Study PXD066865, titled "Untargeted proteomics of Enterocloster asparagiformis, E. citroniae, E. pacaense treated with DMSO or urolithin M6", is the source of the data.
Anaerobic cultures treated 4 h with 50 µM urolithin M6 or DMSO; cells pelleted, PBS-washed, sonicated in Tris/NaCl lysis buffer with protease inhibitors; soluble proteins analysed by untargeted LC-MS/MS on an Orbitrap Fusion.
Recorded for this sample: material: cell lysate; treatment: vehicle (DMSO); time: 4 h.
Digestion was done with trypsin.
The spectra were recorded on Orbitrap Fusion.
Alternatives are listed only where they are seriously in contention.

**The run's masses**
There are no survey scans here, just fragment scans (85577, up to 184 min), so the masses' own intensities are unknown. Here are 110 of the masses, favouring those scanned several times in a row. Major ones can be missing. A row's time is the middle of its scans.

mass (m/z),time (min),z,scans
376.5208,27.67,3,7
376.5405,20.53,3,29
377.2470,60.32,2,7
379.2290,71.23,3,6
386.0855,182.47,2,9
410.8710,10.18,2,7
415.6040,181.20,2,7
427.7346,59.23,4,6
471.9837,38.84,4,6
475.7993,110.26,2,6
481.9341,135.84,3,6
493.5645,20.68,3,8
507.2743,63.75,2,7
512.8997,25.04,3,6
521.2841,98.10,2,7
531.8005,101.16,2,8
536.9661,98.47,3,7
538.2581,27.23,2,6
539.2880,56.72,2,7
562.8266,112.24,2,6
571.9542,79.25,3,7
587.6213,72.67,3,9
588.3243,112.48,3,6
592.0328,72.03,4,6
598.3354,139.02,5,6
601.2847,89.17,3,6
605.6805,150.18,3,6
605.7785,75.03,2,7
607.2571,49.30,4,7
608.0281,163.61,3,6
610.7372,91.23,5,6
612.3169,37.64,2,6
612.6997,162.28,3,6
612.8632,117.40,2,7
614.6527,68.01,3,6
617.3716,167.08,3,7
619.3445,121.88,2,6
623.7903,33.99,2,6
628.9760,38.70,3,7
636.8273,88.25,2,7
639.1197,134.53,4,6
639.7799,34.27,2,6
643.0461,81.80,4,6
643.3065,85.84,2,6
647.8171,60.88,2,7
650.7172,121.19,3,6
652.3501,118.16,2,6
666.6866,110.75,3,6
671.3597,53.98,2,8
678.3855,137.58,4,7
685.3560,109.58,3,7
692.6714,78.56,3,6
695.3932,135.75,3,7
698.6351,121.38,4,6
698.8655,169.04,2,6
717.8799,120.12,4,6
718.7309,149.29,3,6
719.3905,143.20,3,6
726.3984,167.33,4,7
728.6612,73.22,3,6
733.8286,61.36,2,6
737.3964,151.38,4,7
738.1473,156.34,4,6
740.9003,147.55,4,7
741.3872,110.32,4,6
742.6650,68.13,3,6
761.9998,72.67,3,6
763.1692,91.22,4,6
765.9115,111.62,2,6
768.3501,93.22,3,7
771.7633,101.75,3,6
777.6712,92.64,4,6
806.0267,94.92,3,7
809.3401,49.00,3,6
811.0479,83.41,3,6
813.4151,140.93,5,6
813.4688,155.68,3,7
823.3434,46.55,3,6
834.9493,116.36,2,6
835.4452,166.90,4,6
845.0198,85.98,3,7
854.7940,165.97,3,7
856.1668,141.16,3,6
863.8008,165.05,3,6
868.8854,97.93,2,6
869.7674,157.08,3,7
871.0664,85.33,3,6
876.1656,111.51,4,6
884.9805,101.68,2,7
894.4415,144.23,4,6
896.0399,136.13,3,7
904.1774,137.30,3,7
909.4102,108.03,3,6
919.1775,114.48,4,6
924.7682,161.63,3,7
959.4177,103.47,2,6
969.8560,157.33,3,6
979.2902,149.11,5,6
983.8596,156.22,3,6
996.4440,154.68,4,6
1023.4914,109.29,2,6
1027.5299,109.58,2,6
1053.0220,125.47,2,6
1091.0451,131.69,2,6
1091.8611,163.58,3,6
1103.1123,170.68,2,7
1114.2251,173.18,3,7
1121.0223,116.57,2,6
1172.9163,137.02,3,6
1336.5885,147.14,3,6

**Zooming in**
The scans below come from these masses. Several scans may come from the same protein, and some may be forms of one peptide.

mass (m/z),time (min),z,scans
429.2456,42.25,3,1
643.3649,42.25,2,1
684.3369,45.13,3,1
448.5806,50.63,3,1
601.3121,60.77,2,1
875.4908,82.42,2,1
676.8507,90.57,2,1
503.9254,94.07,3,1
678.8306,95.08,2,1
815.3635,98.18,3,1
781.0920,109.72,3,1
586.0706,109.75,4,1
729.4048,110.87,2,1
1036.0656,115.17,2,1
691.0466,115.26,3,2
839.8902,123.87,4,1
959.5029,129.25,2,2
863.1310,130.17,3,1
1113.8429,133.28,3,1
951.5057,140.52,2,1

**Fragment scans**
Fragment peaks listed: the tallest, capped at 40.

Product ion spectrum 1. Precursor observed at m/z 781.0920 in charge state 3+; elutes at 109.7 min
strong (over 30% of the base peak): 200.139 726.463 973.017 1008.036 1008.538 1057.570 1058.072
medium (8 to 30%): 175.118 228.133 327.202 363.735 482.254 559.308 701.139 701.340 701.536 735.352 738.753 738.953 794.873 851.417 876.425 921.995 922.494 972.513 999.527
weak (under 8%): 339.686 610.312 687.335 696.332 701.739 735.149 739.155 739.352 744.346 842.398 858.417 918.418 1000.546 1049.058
ID: NLVATGNDIERDFGIPIVNKR
Reliability: probable, 90%
Peak labels: y1+ 175.118, a2+ 200.139, b2+ 228.133, b3+ 327.202, y6++ 363.735, y6+ 726.463, y16++ 921.995, y16++ M+1 922.494, y17++ 972.513, y17++ M+1 973.017, y18-NH3++ 999.527, y18++ 1008.036, y18++ M+1 1008.538, y19-NH3++ 1049.058, y19++ 1057.570, y19++ M+1 1058.072

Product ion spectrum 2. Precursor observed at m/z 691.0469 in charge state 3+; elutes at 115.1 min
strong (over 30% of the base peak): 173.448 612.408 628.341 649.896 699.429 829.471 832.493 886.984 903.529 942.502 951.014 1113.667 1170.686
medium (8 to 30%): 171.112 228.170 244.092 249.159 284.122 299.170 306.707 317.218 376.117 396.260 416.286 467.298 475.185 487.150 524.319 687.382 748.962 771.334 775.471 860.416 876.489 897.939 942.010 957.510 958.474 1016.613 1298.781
ID: GLQDC[+58.0055]VVKGPLAGYPVVGLK
Reliability: probable, 90%
Peak labels: b2+ 171.112, int(VK) 228.170, int(QD) 244.092, b3+ 299.170, y6++ 306.707, y3+ 317.218, int(DC[+58.0055]V) 376.117, int(KGPL) 396.260, y4+ 416.286, int(DC[+58.0055]VV) 475.185, y6+ 612.408, y13++ 649.896, y14++ 699.429, y15++ 748.962, y7+ 775.471, y16++ 829.471, y8+ 832.493, y17++ 886.984, y9+ 903.529, y18-H2O++ 942.010, y18-NH3++ 942.502, y18++ 951.014, b9+ 958.474, y10+ 1016.613, y11+ 1113.667, y12+ 1170.686, y13+ 1298.781

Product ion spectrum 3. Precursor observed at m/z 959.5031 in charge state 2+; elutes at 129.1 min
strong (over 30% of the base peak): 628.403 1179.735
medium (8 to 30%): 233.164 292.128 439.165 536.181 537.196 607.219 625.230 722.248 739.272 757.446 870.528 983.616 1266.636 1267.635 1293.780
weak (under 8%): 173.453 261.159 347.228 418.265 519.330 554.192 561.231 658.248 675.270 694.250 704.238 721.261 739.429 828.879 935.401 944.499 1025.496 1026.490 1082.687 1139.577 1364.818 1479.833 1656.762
ID: SGFM(+15.99)DANPVLLEPIASLK
Reliability: secure, 99%
Peak labels: b3+ 292.128, y3+ 347.228, y4+ 418.265, b4+ 439.165, b5-H2O+ 536.181, b5+ 554.192, b6-CH4SO+ 561.231, b6-H2O+ 607.219, b6+ 625.230, y6+ 628.403, b7-CH4SO+ 675.270, b7-H2O+ 721.261, b7-NH3+ 722.248, b7+ 739.272, y7-H2O+ 739.429, y7+ 757.446, y8+ 870.528, b9+ 935.401, y9+ 983.616, y10+ 1082.687, y11+ 1179.735, y12+ 1293.780, y13+ 1364.818, y14+ 1479.833

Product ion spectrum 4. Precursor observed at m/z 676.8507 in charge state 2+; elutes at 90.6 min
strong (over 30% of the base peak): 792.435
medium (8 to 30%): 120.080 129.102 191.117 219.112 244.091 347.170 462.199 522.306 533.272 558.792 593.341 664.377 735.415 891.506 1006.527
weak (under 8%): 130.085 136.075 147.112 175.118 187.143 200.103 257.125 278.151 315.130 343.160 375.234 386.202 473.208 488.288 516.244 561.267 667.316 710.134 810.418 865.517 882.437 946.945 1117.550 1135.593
ID: FAQDVGAAAFVTR
Reliability: secure, 99%
Peak labels: Imm-F 120.080, y1+ 175.118, a2+ 191.117, int(AQ) 200.103, b2+ 219.112, int(QD) 244.091, int(AQD) 315.130, int(QDV) 343.160, b3+ 347.170, y3+ 375.234, b4+ 462.199, y4+ 522.306, a5+ 533.272, y11-H2O++ 558.792, b5+ 561.267, y5+ 593.341, y6+ 664.377, y7+ 735.415, y8+ 792.435, y9+ 891.506, y10+ 1006.527, y11-NH3+ 1117.550

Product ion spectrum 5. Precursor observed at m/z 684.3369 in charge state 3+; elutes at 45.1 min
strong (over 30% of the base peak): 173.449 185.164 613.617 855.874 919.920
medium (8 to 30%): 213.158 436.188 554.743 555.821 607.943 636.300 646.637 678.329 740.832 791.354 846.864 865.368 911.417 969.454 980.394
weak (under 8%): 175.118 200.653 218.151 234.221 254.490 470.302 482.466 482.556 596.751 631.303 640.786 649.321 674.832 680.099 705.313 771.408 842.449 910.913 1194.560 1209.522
ID: IVKETAEATKDNDSLGC[+58.0055]AK
Reliability: probable, 90%
Peak labels: a2+ 185.164, b2+ 213.158, y2+ 218.151, y4+ 436.188, b4+ 470.302, y10++ 554.743, y11-NH3++ 596.751, y17+++ 613.617, y6+ 636.300, y12++ 640.786, y18+++ 646.637, precursor-H2O+++ 678.329, y13++ 705.313, y14++ 740.832, y15++ 791.354, b8+ 842.449, y16-H2O++ 846.864, y16++ 855.874, y8+ 865.368, y17-H2O++ 910.913, y17-NH3++ 911.417, y17++ 919.920, y18++ 969.454, y9+ 980.394, y11+ 1209.522

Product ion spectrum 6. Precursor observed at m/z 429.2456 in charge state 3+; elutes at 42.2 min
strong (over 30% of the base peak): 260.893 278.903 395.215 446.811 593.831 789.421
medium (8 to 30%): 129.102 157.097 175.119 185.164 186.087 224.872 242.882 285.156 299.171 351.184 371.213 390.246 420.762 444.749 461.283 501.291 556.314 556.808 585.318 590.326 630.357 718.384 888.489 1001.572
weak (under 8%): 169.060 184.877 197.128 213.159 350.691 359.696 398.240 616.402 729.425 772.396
ID: VGQLVAQEASKR
Reliability: secure, 99%
Peak labels: a2+ 129.102, b2+ 157.097, y1+ 175.119, int(LV-CO) 185.164, int(GQ) 186.087, int(LV) 213.159, b3+ 285.156, int(GQL) 299.171, y6-H2O++ 350.691, y6-NH3++ 351.184, y6++ 359.696, y3+ 390.246, y7++ 395.215, b4+ 398.240, y8++ 444.749, y4+ 461.283, y9++ 501.291, b11++ 556.314, y10-NH3++ 556.808, y11-NH3++ 585.318, y5+ 590.326, y11++ 593.831, y6+ 718.384, y7-NH3+ 772.396, y7+ 789.421, y8+ 888.489, y9+ 1001.572

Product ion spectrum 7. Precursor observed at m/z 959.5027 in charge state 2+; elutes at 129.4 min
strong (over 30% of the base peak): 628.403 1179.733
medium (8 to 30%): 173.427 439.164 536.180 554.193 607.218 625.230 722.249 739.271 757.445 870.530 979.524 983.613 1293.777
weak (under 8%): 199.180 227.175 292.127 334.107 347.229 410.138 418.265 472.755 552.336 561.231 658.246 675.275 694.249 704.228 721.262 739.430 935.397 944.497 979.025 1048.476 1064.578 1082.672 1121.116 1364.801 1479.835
The same precursor as scan 3 and at about the same time. The peaks in common include scan 3's y6+, y7+, y8+, y9+, y10+, y11+, y12+ and y14+.
ID: SGFM(+15.99)DANPVLLEPIASLK
Reliability: secure, 99%
Peak labels: int(LL-CO) 199.180, int(LL) 227.175, b3+ 292.127, int(M(+15.99)DA) 334.107, y3+ 347.229, int(FM(+15.99)D) 410.138, y4+ 418.265, b4+ 439.164, b5-H2O+ 536.180, int(PVLLE) 552.336, b5+ 554.193, b6-CH4SO+ 561.231, b6-H2O+ 607.218, b6+ 625.230, y6+ 628.403, b7-CH4SO+ 675.275, b7-H2O+ 721.262, b7-NH3+ 722.249, b7+ 739.271, y7-H2O+ 739.430, y7+ 757.445, y8+ 870.530, b9+ 935.397, y9+ 983.613, b10+ 1048.476, y10+ 1082.672, y11+ 1179.733, y12+ 1293.777, y14+ 1479.835

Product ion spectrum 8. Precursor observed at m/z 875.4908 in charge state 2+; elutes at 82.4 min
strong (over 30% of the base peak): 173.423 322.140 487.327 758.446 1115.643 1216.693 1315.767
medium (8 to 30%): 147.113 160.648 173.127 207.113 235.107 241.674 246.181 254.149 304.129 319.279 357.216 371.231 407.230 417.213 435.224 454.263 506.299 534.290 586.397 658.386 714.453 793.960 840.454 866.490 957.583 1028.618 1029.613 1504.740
ID: YASLVTSADKGAVLQVK
Reliability: secure, 99%
Peak labels: y1+ 147.113, a2+ 207.113, b2+ 235.107, y2+ 246.181, b3-H2O+ 304.129, b3+ 322.140, y3-NH3+ 357.216, int(ASLV) 371.231, a4+ 407.230, b4-H2O+ 417.213, b4+ 435.224, y4+ 487.327, y10-NH3++ 506.299, b5+ 534.290, y5+ 586.397, y13++ 658.386, y7+ 714.453, y15++ 758.446, y16++ 793.960, precursor-H2O++ 866.490, y9+ 957.583, y10+ 1028.618, y10+ M+1 1029.613, y11+ 1115.643, y12+ 1216.693, y13+ 1315.767

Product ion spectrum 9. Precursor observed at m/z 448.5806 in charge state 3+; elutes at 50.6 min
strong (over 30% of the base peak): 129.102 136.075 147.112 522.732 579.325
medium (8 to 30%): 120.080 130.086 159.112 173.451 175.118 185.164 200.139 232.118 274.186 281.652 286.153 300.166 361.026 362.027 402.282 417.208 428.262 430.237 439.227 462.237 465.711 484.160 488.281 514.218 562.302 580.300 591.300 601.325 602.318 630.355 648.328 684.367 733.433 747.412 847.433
ID: VGQLVAQEASK(+58.01)R
Reliability: outside chance, 30%
Peak labels: a2+ 129.102, y1+ 175.118, y3-H2O+ 430.237, y5+ 648.328, y7+ 847.433

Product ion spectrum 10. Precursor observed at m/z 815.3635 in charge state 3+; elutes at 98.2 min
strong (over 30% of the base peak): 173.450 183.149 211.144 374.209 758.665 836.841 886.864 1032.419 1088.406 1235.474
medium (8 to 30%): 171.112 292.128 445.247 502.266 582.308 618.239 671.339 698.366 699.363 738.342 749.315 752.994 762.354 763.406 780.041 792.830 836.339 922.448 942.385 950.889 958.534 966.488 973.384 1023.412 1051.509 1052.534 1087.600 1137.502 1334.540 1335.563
ID: AVPIYQTSSYVFDDC[+58.0055]DHAQAR
Reliability: probable, 90%
Peak labels: b2+ 171.112, int(PI-CO) 183.149, int(PI) 211.144, int(YQ) 292.128, y3+ 374.209, y4+ 445.247, int(PIYQ) 502.266, y5+ 582.308, y10++ 618.239, y12++ 749.315, y19+++ 758.665, y13++ 792.830, y14++ 836.339, y14++ M+1 836.841, y15++ 886.864, y16-NH3++ 942.385, y16++ 950.889, y8+ 973.384, y17-H2O++ 1023.412, y17++ 1032.419, y9+ 1088.406, y19++ 1137.502, y10+ 1235.474, y11+ 1334.540

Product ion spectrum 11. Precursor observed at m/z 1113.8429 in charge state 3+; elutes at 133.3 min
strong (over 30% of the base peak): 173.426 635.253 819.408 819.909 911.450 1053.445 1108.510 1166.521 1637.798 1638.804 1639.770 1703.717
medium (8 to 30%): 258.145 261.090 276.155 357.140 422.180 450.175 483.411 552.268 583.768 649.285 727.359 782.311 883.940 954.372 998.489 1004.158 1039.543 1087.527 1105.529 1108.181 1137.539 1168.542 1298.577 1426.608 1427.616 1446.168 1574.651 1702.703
ID: (-17.03)-QSGGHGQFGDVIMEFEPSGDLEKPYVFEEK
Reliability: secure, 99%
Peak labels: y2-H2O+ 258.145, int(ME) 261.090, y2+ 276.155, int(PSGD) 357.140, a5+ 422.180, b5+ 450.175, y4+ 552.268, b12++ 583.768, b7+ 635.253, b13++ 649.285, y12++ 727.359, b8+ 782.311, y14++ 819.408, y14++ M+1 819.909, y15++ 883.940, y7+ 911.450, b10+ 954.372, y8+ 1039.543, b11+ 1053.445, precursor-NH3+++ 1108.181, precursor-NH3+++ M+1 1108.510, b12+ 1166.521, b14+ 1426.608, b14+ M+1 1427.616, y14+ 1637.798, y14+ M+1 1638.804, b16+ 1702.703, b16+ M+1 1703.717

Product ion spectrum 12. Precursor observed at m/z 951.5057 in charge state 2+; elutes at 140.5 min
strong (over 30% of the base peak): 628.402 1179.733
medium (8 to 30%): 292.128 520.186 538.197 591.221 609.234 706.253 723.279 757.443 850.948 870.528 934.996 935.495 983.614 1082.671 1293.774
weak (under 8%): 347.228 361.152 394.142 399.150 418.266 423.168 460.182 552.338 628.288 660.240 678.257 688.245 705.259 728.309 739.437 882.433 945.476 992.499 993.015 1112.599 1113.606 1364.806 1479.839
Compared with scan 7, this peptide measures about 15.99 Da lighter. Recurring here: that scan's y6+, y7+, y8+, y9+, y10+, y11+, y12+ and y14+. Moved by the same mass: scan 7's b4+ to 423.168, b5+ to 538.197, b6+ to 609.234, b7+ to 723.279.
ID: SGFMDANPVLLEPIASLK
Reliability: secure, 99%
Peak labels: b3+ 292.128, y3+ 347.228, int(FMD) 394.142, y4+ 418.266, b4+ 423.168, b5-H2O+ 520.186, b5+ 538.197, int(PVLLE) 552.338, b6-H2O+ 591.221, b6+ 609.234, y6+ 628.402, b7-H2O+ 705.259, b7-NH3+ 706.253, b7+ 723.279, y7-H2O+ 739.437, y7+ 757.443, y8+ 870.528, y9+ 983.614, y10+ 1082.671, y11+ 1179.733, y12+ 1293.774, y13+ 1364.806, y14+ 1479.839

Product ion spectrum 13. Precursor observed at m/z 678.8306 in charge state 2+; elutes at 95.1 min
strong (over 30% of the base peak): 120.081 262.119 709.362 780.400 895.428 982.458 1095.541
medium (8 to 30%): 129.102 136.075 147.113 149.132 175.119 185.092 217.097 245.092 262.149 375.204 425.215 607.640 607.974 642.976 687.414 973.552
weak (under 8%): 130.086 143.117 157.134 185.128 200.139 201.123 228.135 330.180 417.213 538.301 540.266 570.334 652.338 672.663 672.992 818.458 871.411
ID: FNLSDAGNIYSR
Reliability: secure, 99%
Peak labels: Imm-F 120.081, Imm-Y 136.075, y1+ 175.119, int(NL-CO) 200.139, int(LS) 201.123, int(NL) 228.135, b2-NH3+ 245.092, b2+ 262.119, y2+ 262.149, b3+ 375.204, y3+ 425.215, y4+ 538.301, y5+ 652.338, y6+ 709.362, y7+ 780.400, y8+ 895.428, y9+ 982.458, y10+ 1095.541

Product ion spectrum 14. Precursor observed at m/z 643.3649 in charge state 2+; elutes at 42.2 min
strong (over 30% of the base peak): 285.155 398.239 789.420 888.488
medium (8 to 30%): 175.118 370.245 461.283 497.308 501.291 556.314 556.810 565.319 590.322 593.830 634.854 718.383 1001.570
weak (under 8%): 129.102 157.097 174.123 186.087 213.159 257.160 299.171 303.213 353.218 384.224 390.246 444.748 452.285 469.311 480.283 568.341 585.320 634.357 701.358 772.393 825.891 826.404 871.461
The same neutral mass as scan 6, in a different charge state and at about the same time. Recurring here: that scan's y5+, y6+, y7+, y8+, y8++, y9+, y9++ and y11++.
ID: VGQLVAQEASKR
Reliability: secure, 99%
Peak labels: a2+ 129.102, b2+ 157.097, y1+ 175.118, int(GQ) 186.087, int(LV) 213.159, a3+ 257.160, b3+ 285.155, int(GQL) 299.171, y2+ 303.213, a4+ 370.245, y3+ 390.246, b4+ 398.239, y8++ 444.748, y4+ 461.283, a5+ 469.311, b5-NH3+ 480.283, b5+ 497.308, y9++ 501.291, b11++ 556.314, y10-NH3++ 556.810, y10++ 565.319, b6+ 568.341, y11-NH3++ 585.320, y5+ 590.322, y11++ 593.830, precursor-H2O++ 634.357, precursor-NH3++ 634.854, y6-NH3+ 701.358, y6+ 718.383, y7-NH3+ 772.393, y7+ 789.420, y8-NH3+ 871.461, y8+ 888.488, y9+ 1001.570

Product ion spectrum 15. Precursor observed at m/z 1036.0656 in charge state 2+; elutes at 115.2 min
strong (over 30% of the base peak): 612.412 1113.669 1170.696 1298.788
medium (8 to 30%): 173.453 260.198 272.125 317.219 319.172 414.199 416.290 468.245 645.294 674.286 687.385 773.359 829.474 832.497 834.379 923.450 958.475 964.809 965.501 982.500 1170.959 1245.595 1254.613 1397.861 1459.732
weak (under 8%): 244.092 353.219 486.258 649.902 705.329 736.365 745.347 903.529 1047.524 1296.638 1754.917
Same neutral mass as scan 2, in a different charge state and at about the same time. The peaks in common include that scan's y6+, y8+, y9+, y11+, y12+, y13+, y13++ and y16++.
ID: GLQDC[+58.0055]VVKGPLAGYPVVGLK
Reliability: probable, 90%
Peak labels: int(QD) 244.092, y2+ 260.198, y3+ 317.219, int(PVVG) 353.219, b4+ 414.199, y4+ 416.290, y6+ 612.412, y13++ 649.902, b6+ 674.286, b7+ 773.359, y16++ 829.474, y8+ 832.497, y9+ 903.529, b9+ 958.475, y11+ 1113.669, y12+ 1170.696, y13+ 1298.788, y14+ 1397.861, b14+ 1459.732, b17+ 1754.917

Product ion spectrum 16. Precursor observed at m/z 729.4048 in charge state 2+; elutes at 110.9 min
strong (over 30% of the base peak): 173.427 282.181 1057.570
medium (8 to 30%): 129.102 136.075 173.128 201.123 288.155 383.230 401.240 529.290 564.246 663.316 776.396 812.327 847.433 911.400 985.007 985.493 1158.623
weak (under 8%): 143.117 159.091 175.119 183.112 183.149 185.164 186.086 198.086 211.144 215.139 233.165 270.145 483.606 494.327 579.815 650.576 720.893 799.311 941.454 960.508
ID: ISVTPIALVGGAAC[+58.0055]K
Reliability: probable, 90%
Peak labels: y1-H2O+ 129.102, a2+ 173.128, b2-H2O+ 183.112, int(PI-CO) 183.149, int(GGA) 186.086, b2+ 201.123, int(PI) 211.144, int(SVT-H2O) 270.145, b3-H2O+ 282.181, int(SVT) 288.155, b4-H2O+ 383.230, b4+ 401.240, y11++ 529.290, y6+ 564.246, y12++ 579.815, y7+ 663.316, precursor-NH3++ 720.893, y8+ 776.396, y9+ 847.433, y10+ 960.508, y11+ 1057.570, y12+ 1158.623

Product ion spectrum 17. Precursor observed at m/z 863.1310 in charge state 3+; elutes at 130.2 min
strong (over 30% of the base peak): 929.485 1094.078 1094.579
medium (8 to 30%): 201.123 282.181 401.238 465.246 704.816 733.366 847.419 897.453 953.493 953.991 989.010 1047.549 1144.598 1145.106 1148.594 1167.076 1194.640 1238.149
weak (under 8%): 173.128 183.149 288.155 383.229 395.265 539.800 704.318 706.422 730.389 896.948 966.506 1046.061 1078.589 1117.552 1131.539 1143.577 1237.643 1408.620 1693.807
Against scan 16, the neutral mass is about 1129.58 Da heavier. Recurring here: scan 16's b2+ and b4+. Moved by the same mass, divided by the ion's charge: that scan's y6+ to 1693.807 (y16+ here), y11++ to 1094.078 (y21++ here), y12++ to 1144.598 (y22++ here).
ID: ISVTPIALVGGAAC[+58.0055]KTPEDFVTIAR
Reliability: probable, 90%
Peak labels: a2+ 173.128, b2+ 201.123, b3-H2O+ 282.181, int(SVT) 288.155, b4-H2O+ 383.229, int(PIAL) 395.265, b4+ 401.238, y6+ 706.422, y16++ 847.419, y17++ 896.948, y18++ 953.493, y18++ M+1 953.991, y19++ 989.010, y9+ 1047.549, y21++ 1094.078, y21++ M+1 1094.579, y22++ 1144.598, y22++ M+1 1145.106, y10+ 1148.594, y24++ 1237.643, y24++ M+1 1238.149, y16+ 1693.807

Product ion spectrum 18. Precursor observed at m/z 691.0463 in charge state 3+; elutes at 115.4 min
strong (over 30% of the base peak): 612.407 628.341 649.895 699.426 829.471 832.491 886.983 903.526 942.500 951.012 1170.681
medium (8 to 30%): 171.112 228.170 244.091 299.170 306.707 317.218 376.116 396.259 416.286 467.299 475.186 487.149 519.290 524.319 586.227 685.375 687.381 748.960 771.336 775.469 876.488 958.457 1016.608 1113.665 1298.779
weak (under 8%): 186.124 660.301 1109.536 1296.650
Same neutral mass as scan 15, in a different charge state and at about the same time. Recurring here: that scan's y6+, y8+, y9+, y11+, y12+, y13+, y13++ and y16++.
ID: GLQDC[+58.0055]VVKGPLAGYPVVGLK
Reliability: probable, 90%
Peak labels: b2+ 171.112, int(KG) 186.124, int(VK) 228.170, int(QD) 244.091, b3+ 299.170, y6++ 306.707, y3+ 317.218, int(DC[+58.0055]V) 376.116, int(KGPL) 396.259, y4+ 416.286, int(DC[+58.0055]VV) 475.186, y6+ 612.407, y13++ 649.895, precursor-NH3+++ 685.375, y14++ 699.426, y15++ 748.960, y7+ 775.469, y16++ 829.471, y8+ 832.491, y17++ 886.983, y9+ 903.526, y18-NH3++ 942.500, y18++ 951.012, b9+ 958.457, y10+ 1016.608, y11+ 1113.665, y12+ 1170.681, b13+ 1296.650, y13+ 1298.779

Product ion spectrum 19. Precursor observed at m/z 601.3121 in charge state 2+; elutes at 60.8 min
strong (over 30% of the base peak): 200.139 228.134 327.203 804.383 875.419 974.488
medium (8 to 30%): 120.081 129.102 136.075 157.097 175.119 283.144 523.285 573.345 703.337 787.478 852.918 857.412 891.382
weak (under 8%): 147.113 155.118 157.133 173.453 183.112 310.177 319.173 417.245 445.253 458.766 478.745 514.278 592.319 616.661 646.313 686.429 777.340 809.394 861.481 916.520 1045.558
Relative to scan 1, the neutral mass is about 1139.64 Da lighter. The peaks in common include scan 1's b2+, b3+ and y1+.
ID: NLVATGNDIER
Reliability: secure, 99%
Peak labels: y1+ 175.119, a2+ 200.139, b2+ 228.134, b3-NH3+ 310.177, b3+ 327.203, y3+ 417.245, y9-H2O++ 478.745, y5+ 646.313, y6+ 703.337, y7+ 804.383, y8-H2O+ 857.412, y8+ 875.419, y9+ 974.488
Probable co-eluting peptide: GVEETLKNVGR, 2+, precursor 601.33. Ions: b2+ 157.097, y4+ 445.253, y5+ 573.345, y6+ 686.429, y7+ 787.478, y8+ 916.520, y9+ 1045.558

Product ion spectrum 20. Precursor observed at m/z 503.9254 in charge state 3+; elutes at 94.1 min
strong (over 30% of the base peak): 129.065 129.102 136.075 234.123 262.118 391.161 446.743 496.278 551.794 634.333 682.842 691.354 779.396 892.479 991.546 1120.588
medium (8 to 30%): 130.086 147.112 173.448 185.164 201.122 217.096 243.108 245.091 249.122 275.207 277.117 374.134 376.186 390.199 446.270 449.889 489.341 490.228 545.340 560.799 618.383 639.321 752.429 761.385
ID: GANFEVLC[+58.0055]ETIKK
Reliability: probable, 90%
Peak labels: b2+ 129.065, y1-H2O+ 129.102, y1-NH3+ 130.086, y1+ 147.112, int(NF-CO) 234.123, b3+ 243.108, int(FE-CO) 249.122, int(NF) 262.118, y2+ 275.207, int(FE) 277.117, int(FEV) 376.186, y6++ 390.199, int(NFE) 391.161, y7++ 446.743, y4+ 489.341, int(NFEV) 490.228, y8++ 496.278, y9-H2O++ 551.794, y9++ 560.799, y5+ 618.383, y10++ 634.333, y11-NH3++ 682.842, y11++ 691.354, y6-H2O+ 761.385, y6+ 779.396, y7+ 892.479, y8+ 991.546, y9+ 1120.588

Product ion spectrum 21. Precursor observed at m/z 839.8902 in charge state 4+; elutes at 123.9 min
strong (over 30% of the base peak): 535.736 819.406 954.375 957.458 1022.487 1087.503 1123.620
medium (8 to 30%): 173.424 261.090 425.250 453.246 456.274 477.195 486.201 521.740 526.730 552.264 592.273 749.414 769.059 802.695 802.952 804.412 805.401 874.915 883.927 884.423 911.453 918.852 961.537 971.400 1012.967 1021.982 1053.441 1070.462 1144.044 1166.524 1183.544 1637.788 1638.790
Against scan 11, the neutral mass is about 17.02 Da heavier. Recurring here: scan 11's y4+, y7+, y14+, y14++ and y15++. Shifted by that mass, divided by the ion's charge: scan 11's b10+ to 971.400, b11+ to 1070.462, b12+ to 1183.544, b12++ to 592.273.
ID: QSGGHGQFGDVIMEFEPSGDLEKPYVFEEK
Reliability: probable, 90%
Peak labels: int(ME) 261.090, b10-H2O++ 477.195, b10++ 486.201, b11-H2O++ 526.730, b11++ 535.736, y4+ 552.264, b12++ 592.273, y14++ 819.406, y15-H2O++ 874.915, y15++ 883.927, y15++ M+1 884.423, y7+ 911.453, b10-NH3+ 954.375, y16++ 957.458, b10+ 971.400, y17-H2O++ 1012.967, y17++ 1021.982, y17++ M+1 1022.487, b11-NH3+ 1053.441, b11+ 1070.462, y18++ 1087.503, y19++ 1144.044, b12-NH3+ 1166.524, b12+ 1183.544, y14+ 1637.788, y14+ M+1 1638.790

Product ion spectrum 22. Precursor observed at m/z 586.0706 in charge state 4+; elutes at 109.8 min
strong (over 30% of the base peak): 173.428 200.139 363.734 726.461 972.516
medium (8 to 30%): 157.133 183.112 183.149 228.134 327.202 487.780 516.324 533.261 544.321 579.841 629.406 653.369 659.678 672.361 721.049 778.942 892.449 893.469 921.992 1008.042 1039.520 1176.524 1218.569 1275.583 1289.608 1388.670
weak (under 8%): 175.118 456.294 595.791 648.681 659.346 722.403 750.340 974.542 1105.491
Same neutral mass as scan 1, in a different charge state and at about the same time. Shared peaks include that scan's b2+, b3+, y1+, y6+, y6++, y16++, y17++ and y18++.
ID: NLVATGNDIERDFGIPIVNKR
Reliability: secure, 99%
Peak labels: y1+ 175.118, a2+ 200.139, b2+ 228.134, b3+ 327.202, y6++ 363.734, y4+ 516.324, y5+ 629.406, y17+++ 648.681, y18+++ 672.361, y12++ 722.403, y6+ 726.461, y13++ 778.942, y16++ 921.992, y17++ 972.516, y18++ 1008.042

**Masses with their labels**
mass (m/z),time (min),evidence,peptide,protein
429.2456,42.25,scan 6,VGQLVAQEASKR,UPF0210 protein CLOSTASPAR_02646 (C0D065)
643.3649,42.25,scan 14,VGQLVAQEASKR,UPF0210 protein CLOSTASPAR_02646 (C0D065)
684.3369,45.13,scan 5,IVKETAEATKDNDSLGC[+58.0055]AK,UPF0210 protein CLOSTASPAR_02646 (C0D065)
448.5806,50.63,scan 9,VGQLVAQEASK(+58.01)R (only a guess),"UPF0210 protein CLOSTASPAR_02646 (C0D065), if the peptide is right"
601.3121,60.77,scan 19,NLVATGNDIER,UPF0210 protein CLOSTASPAR_02646 (C0D065)
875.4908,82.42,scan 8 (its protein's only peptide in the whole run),YASLVTSADKGAVLQVK,ilvD (rests on one peptide)
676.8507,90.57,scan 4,FAQDVGAAAFVTR,O-acetylhomoserine aminocarboxypropyltransferase/cysteine synthase family protein (A0ABV1DBS1)
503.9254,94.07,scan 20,GANFEVLC[+58.0055]ETIKK,UPF0210 protein CLOSTASPAR_02646 (C0D065)
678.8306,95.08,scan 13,FNLSDAGNIYSR,O-acetylhomoserine aminocarboxypropyltransferase/cysteine synthase family protein (A0ABV1DBS1)
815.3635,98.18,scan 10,AVPIYQTSSYVFDDC[+58.0055]DHAQAR,O-acetylhomoserine aminocarboxypropyltransferase/cysteine synthase family protein (A0ABV1DBS1)
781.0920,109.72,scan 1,NLVATGNDIERDFGIPIVNKR,UPF0210 protein CLOSTASPAR_02646 (C0D065)
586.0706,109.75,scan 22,NLVATGNDIERDFGIPIVNKR,UPF0210 protein CLOSTASPAR_02646 (C0D065)
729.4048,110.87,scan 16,ISVTPIALVGGAAC[+58.0055]K,UPF0210 protein CLOSTASPAR_02646 (C0D065)
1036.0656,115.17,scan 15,GLQDC[+58.0055]VVKGPLAGYPVVGLK,Putative translation elongation factor G (C0D8T3)
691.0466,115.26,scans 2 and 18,GLQDC[+58.0055]VVKGPLAGYPVVGLK,Putative translation elongation factor G (C0D8T3)
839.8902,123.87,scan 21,QSGGHGQFGDVIMEFEPSGDLEKPYVFEEK,Putative translation elongation factor G (C0D8T3)
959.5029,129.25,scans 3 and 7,SGFM(+15.99)DANPVLLEPIASLK,Putative translation elongation factor G (C0D8T3)
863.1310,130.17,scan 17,ISVTPIALVGGAAC[+58.0055]KTPEDFVTIAR,UPF0210 protein CLOSTASPAR_02646 (C0D065)
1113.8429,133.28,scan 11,(-17.03)-QSGGHGQFGDVIMEFEPSGDLEKPYVFEEK,Putative translation elongation factor G (C0D8T3)
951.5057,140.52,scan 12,SGFMDANPVLLEPIASLK,Putative translation elongation factor G (C0D8T3)

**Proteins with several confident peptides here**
- Scans 1, 5, 6, 14, 16, 17, 19, 20 and 22: 7 peptides of UPF0210 protein CLOSTASPAR_02646 (CLOSTASPAR_02646, C0D065, [Clostridium] asparagiforme). These scans cover residues 57-102, 172-190, 237-249 and 257-268 of its 456 residues. Scan 9 may belong here too.
- Scans 2, 3, 7, 11, 12, 15, 18 and 21: 3 peptides of Putative translation elongation factor G (CLOSTASPAR_05682, C0D8T3, [Clostridium] asparagiforme). These scans cover residues 498-527, 544-563 and 591-608 of its 698 residues.
- Scans 4, 10 and 13: 3 peptides of O-acetylhomoserine aminocarboxypropyltransferase/cysteine synthase family protein (WMQ36_19805, A0ABV1DBS1, Enterocloster hominis). These scans cover residues 34-66 and 258-270 of its 436 residues.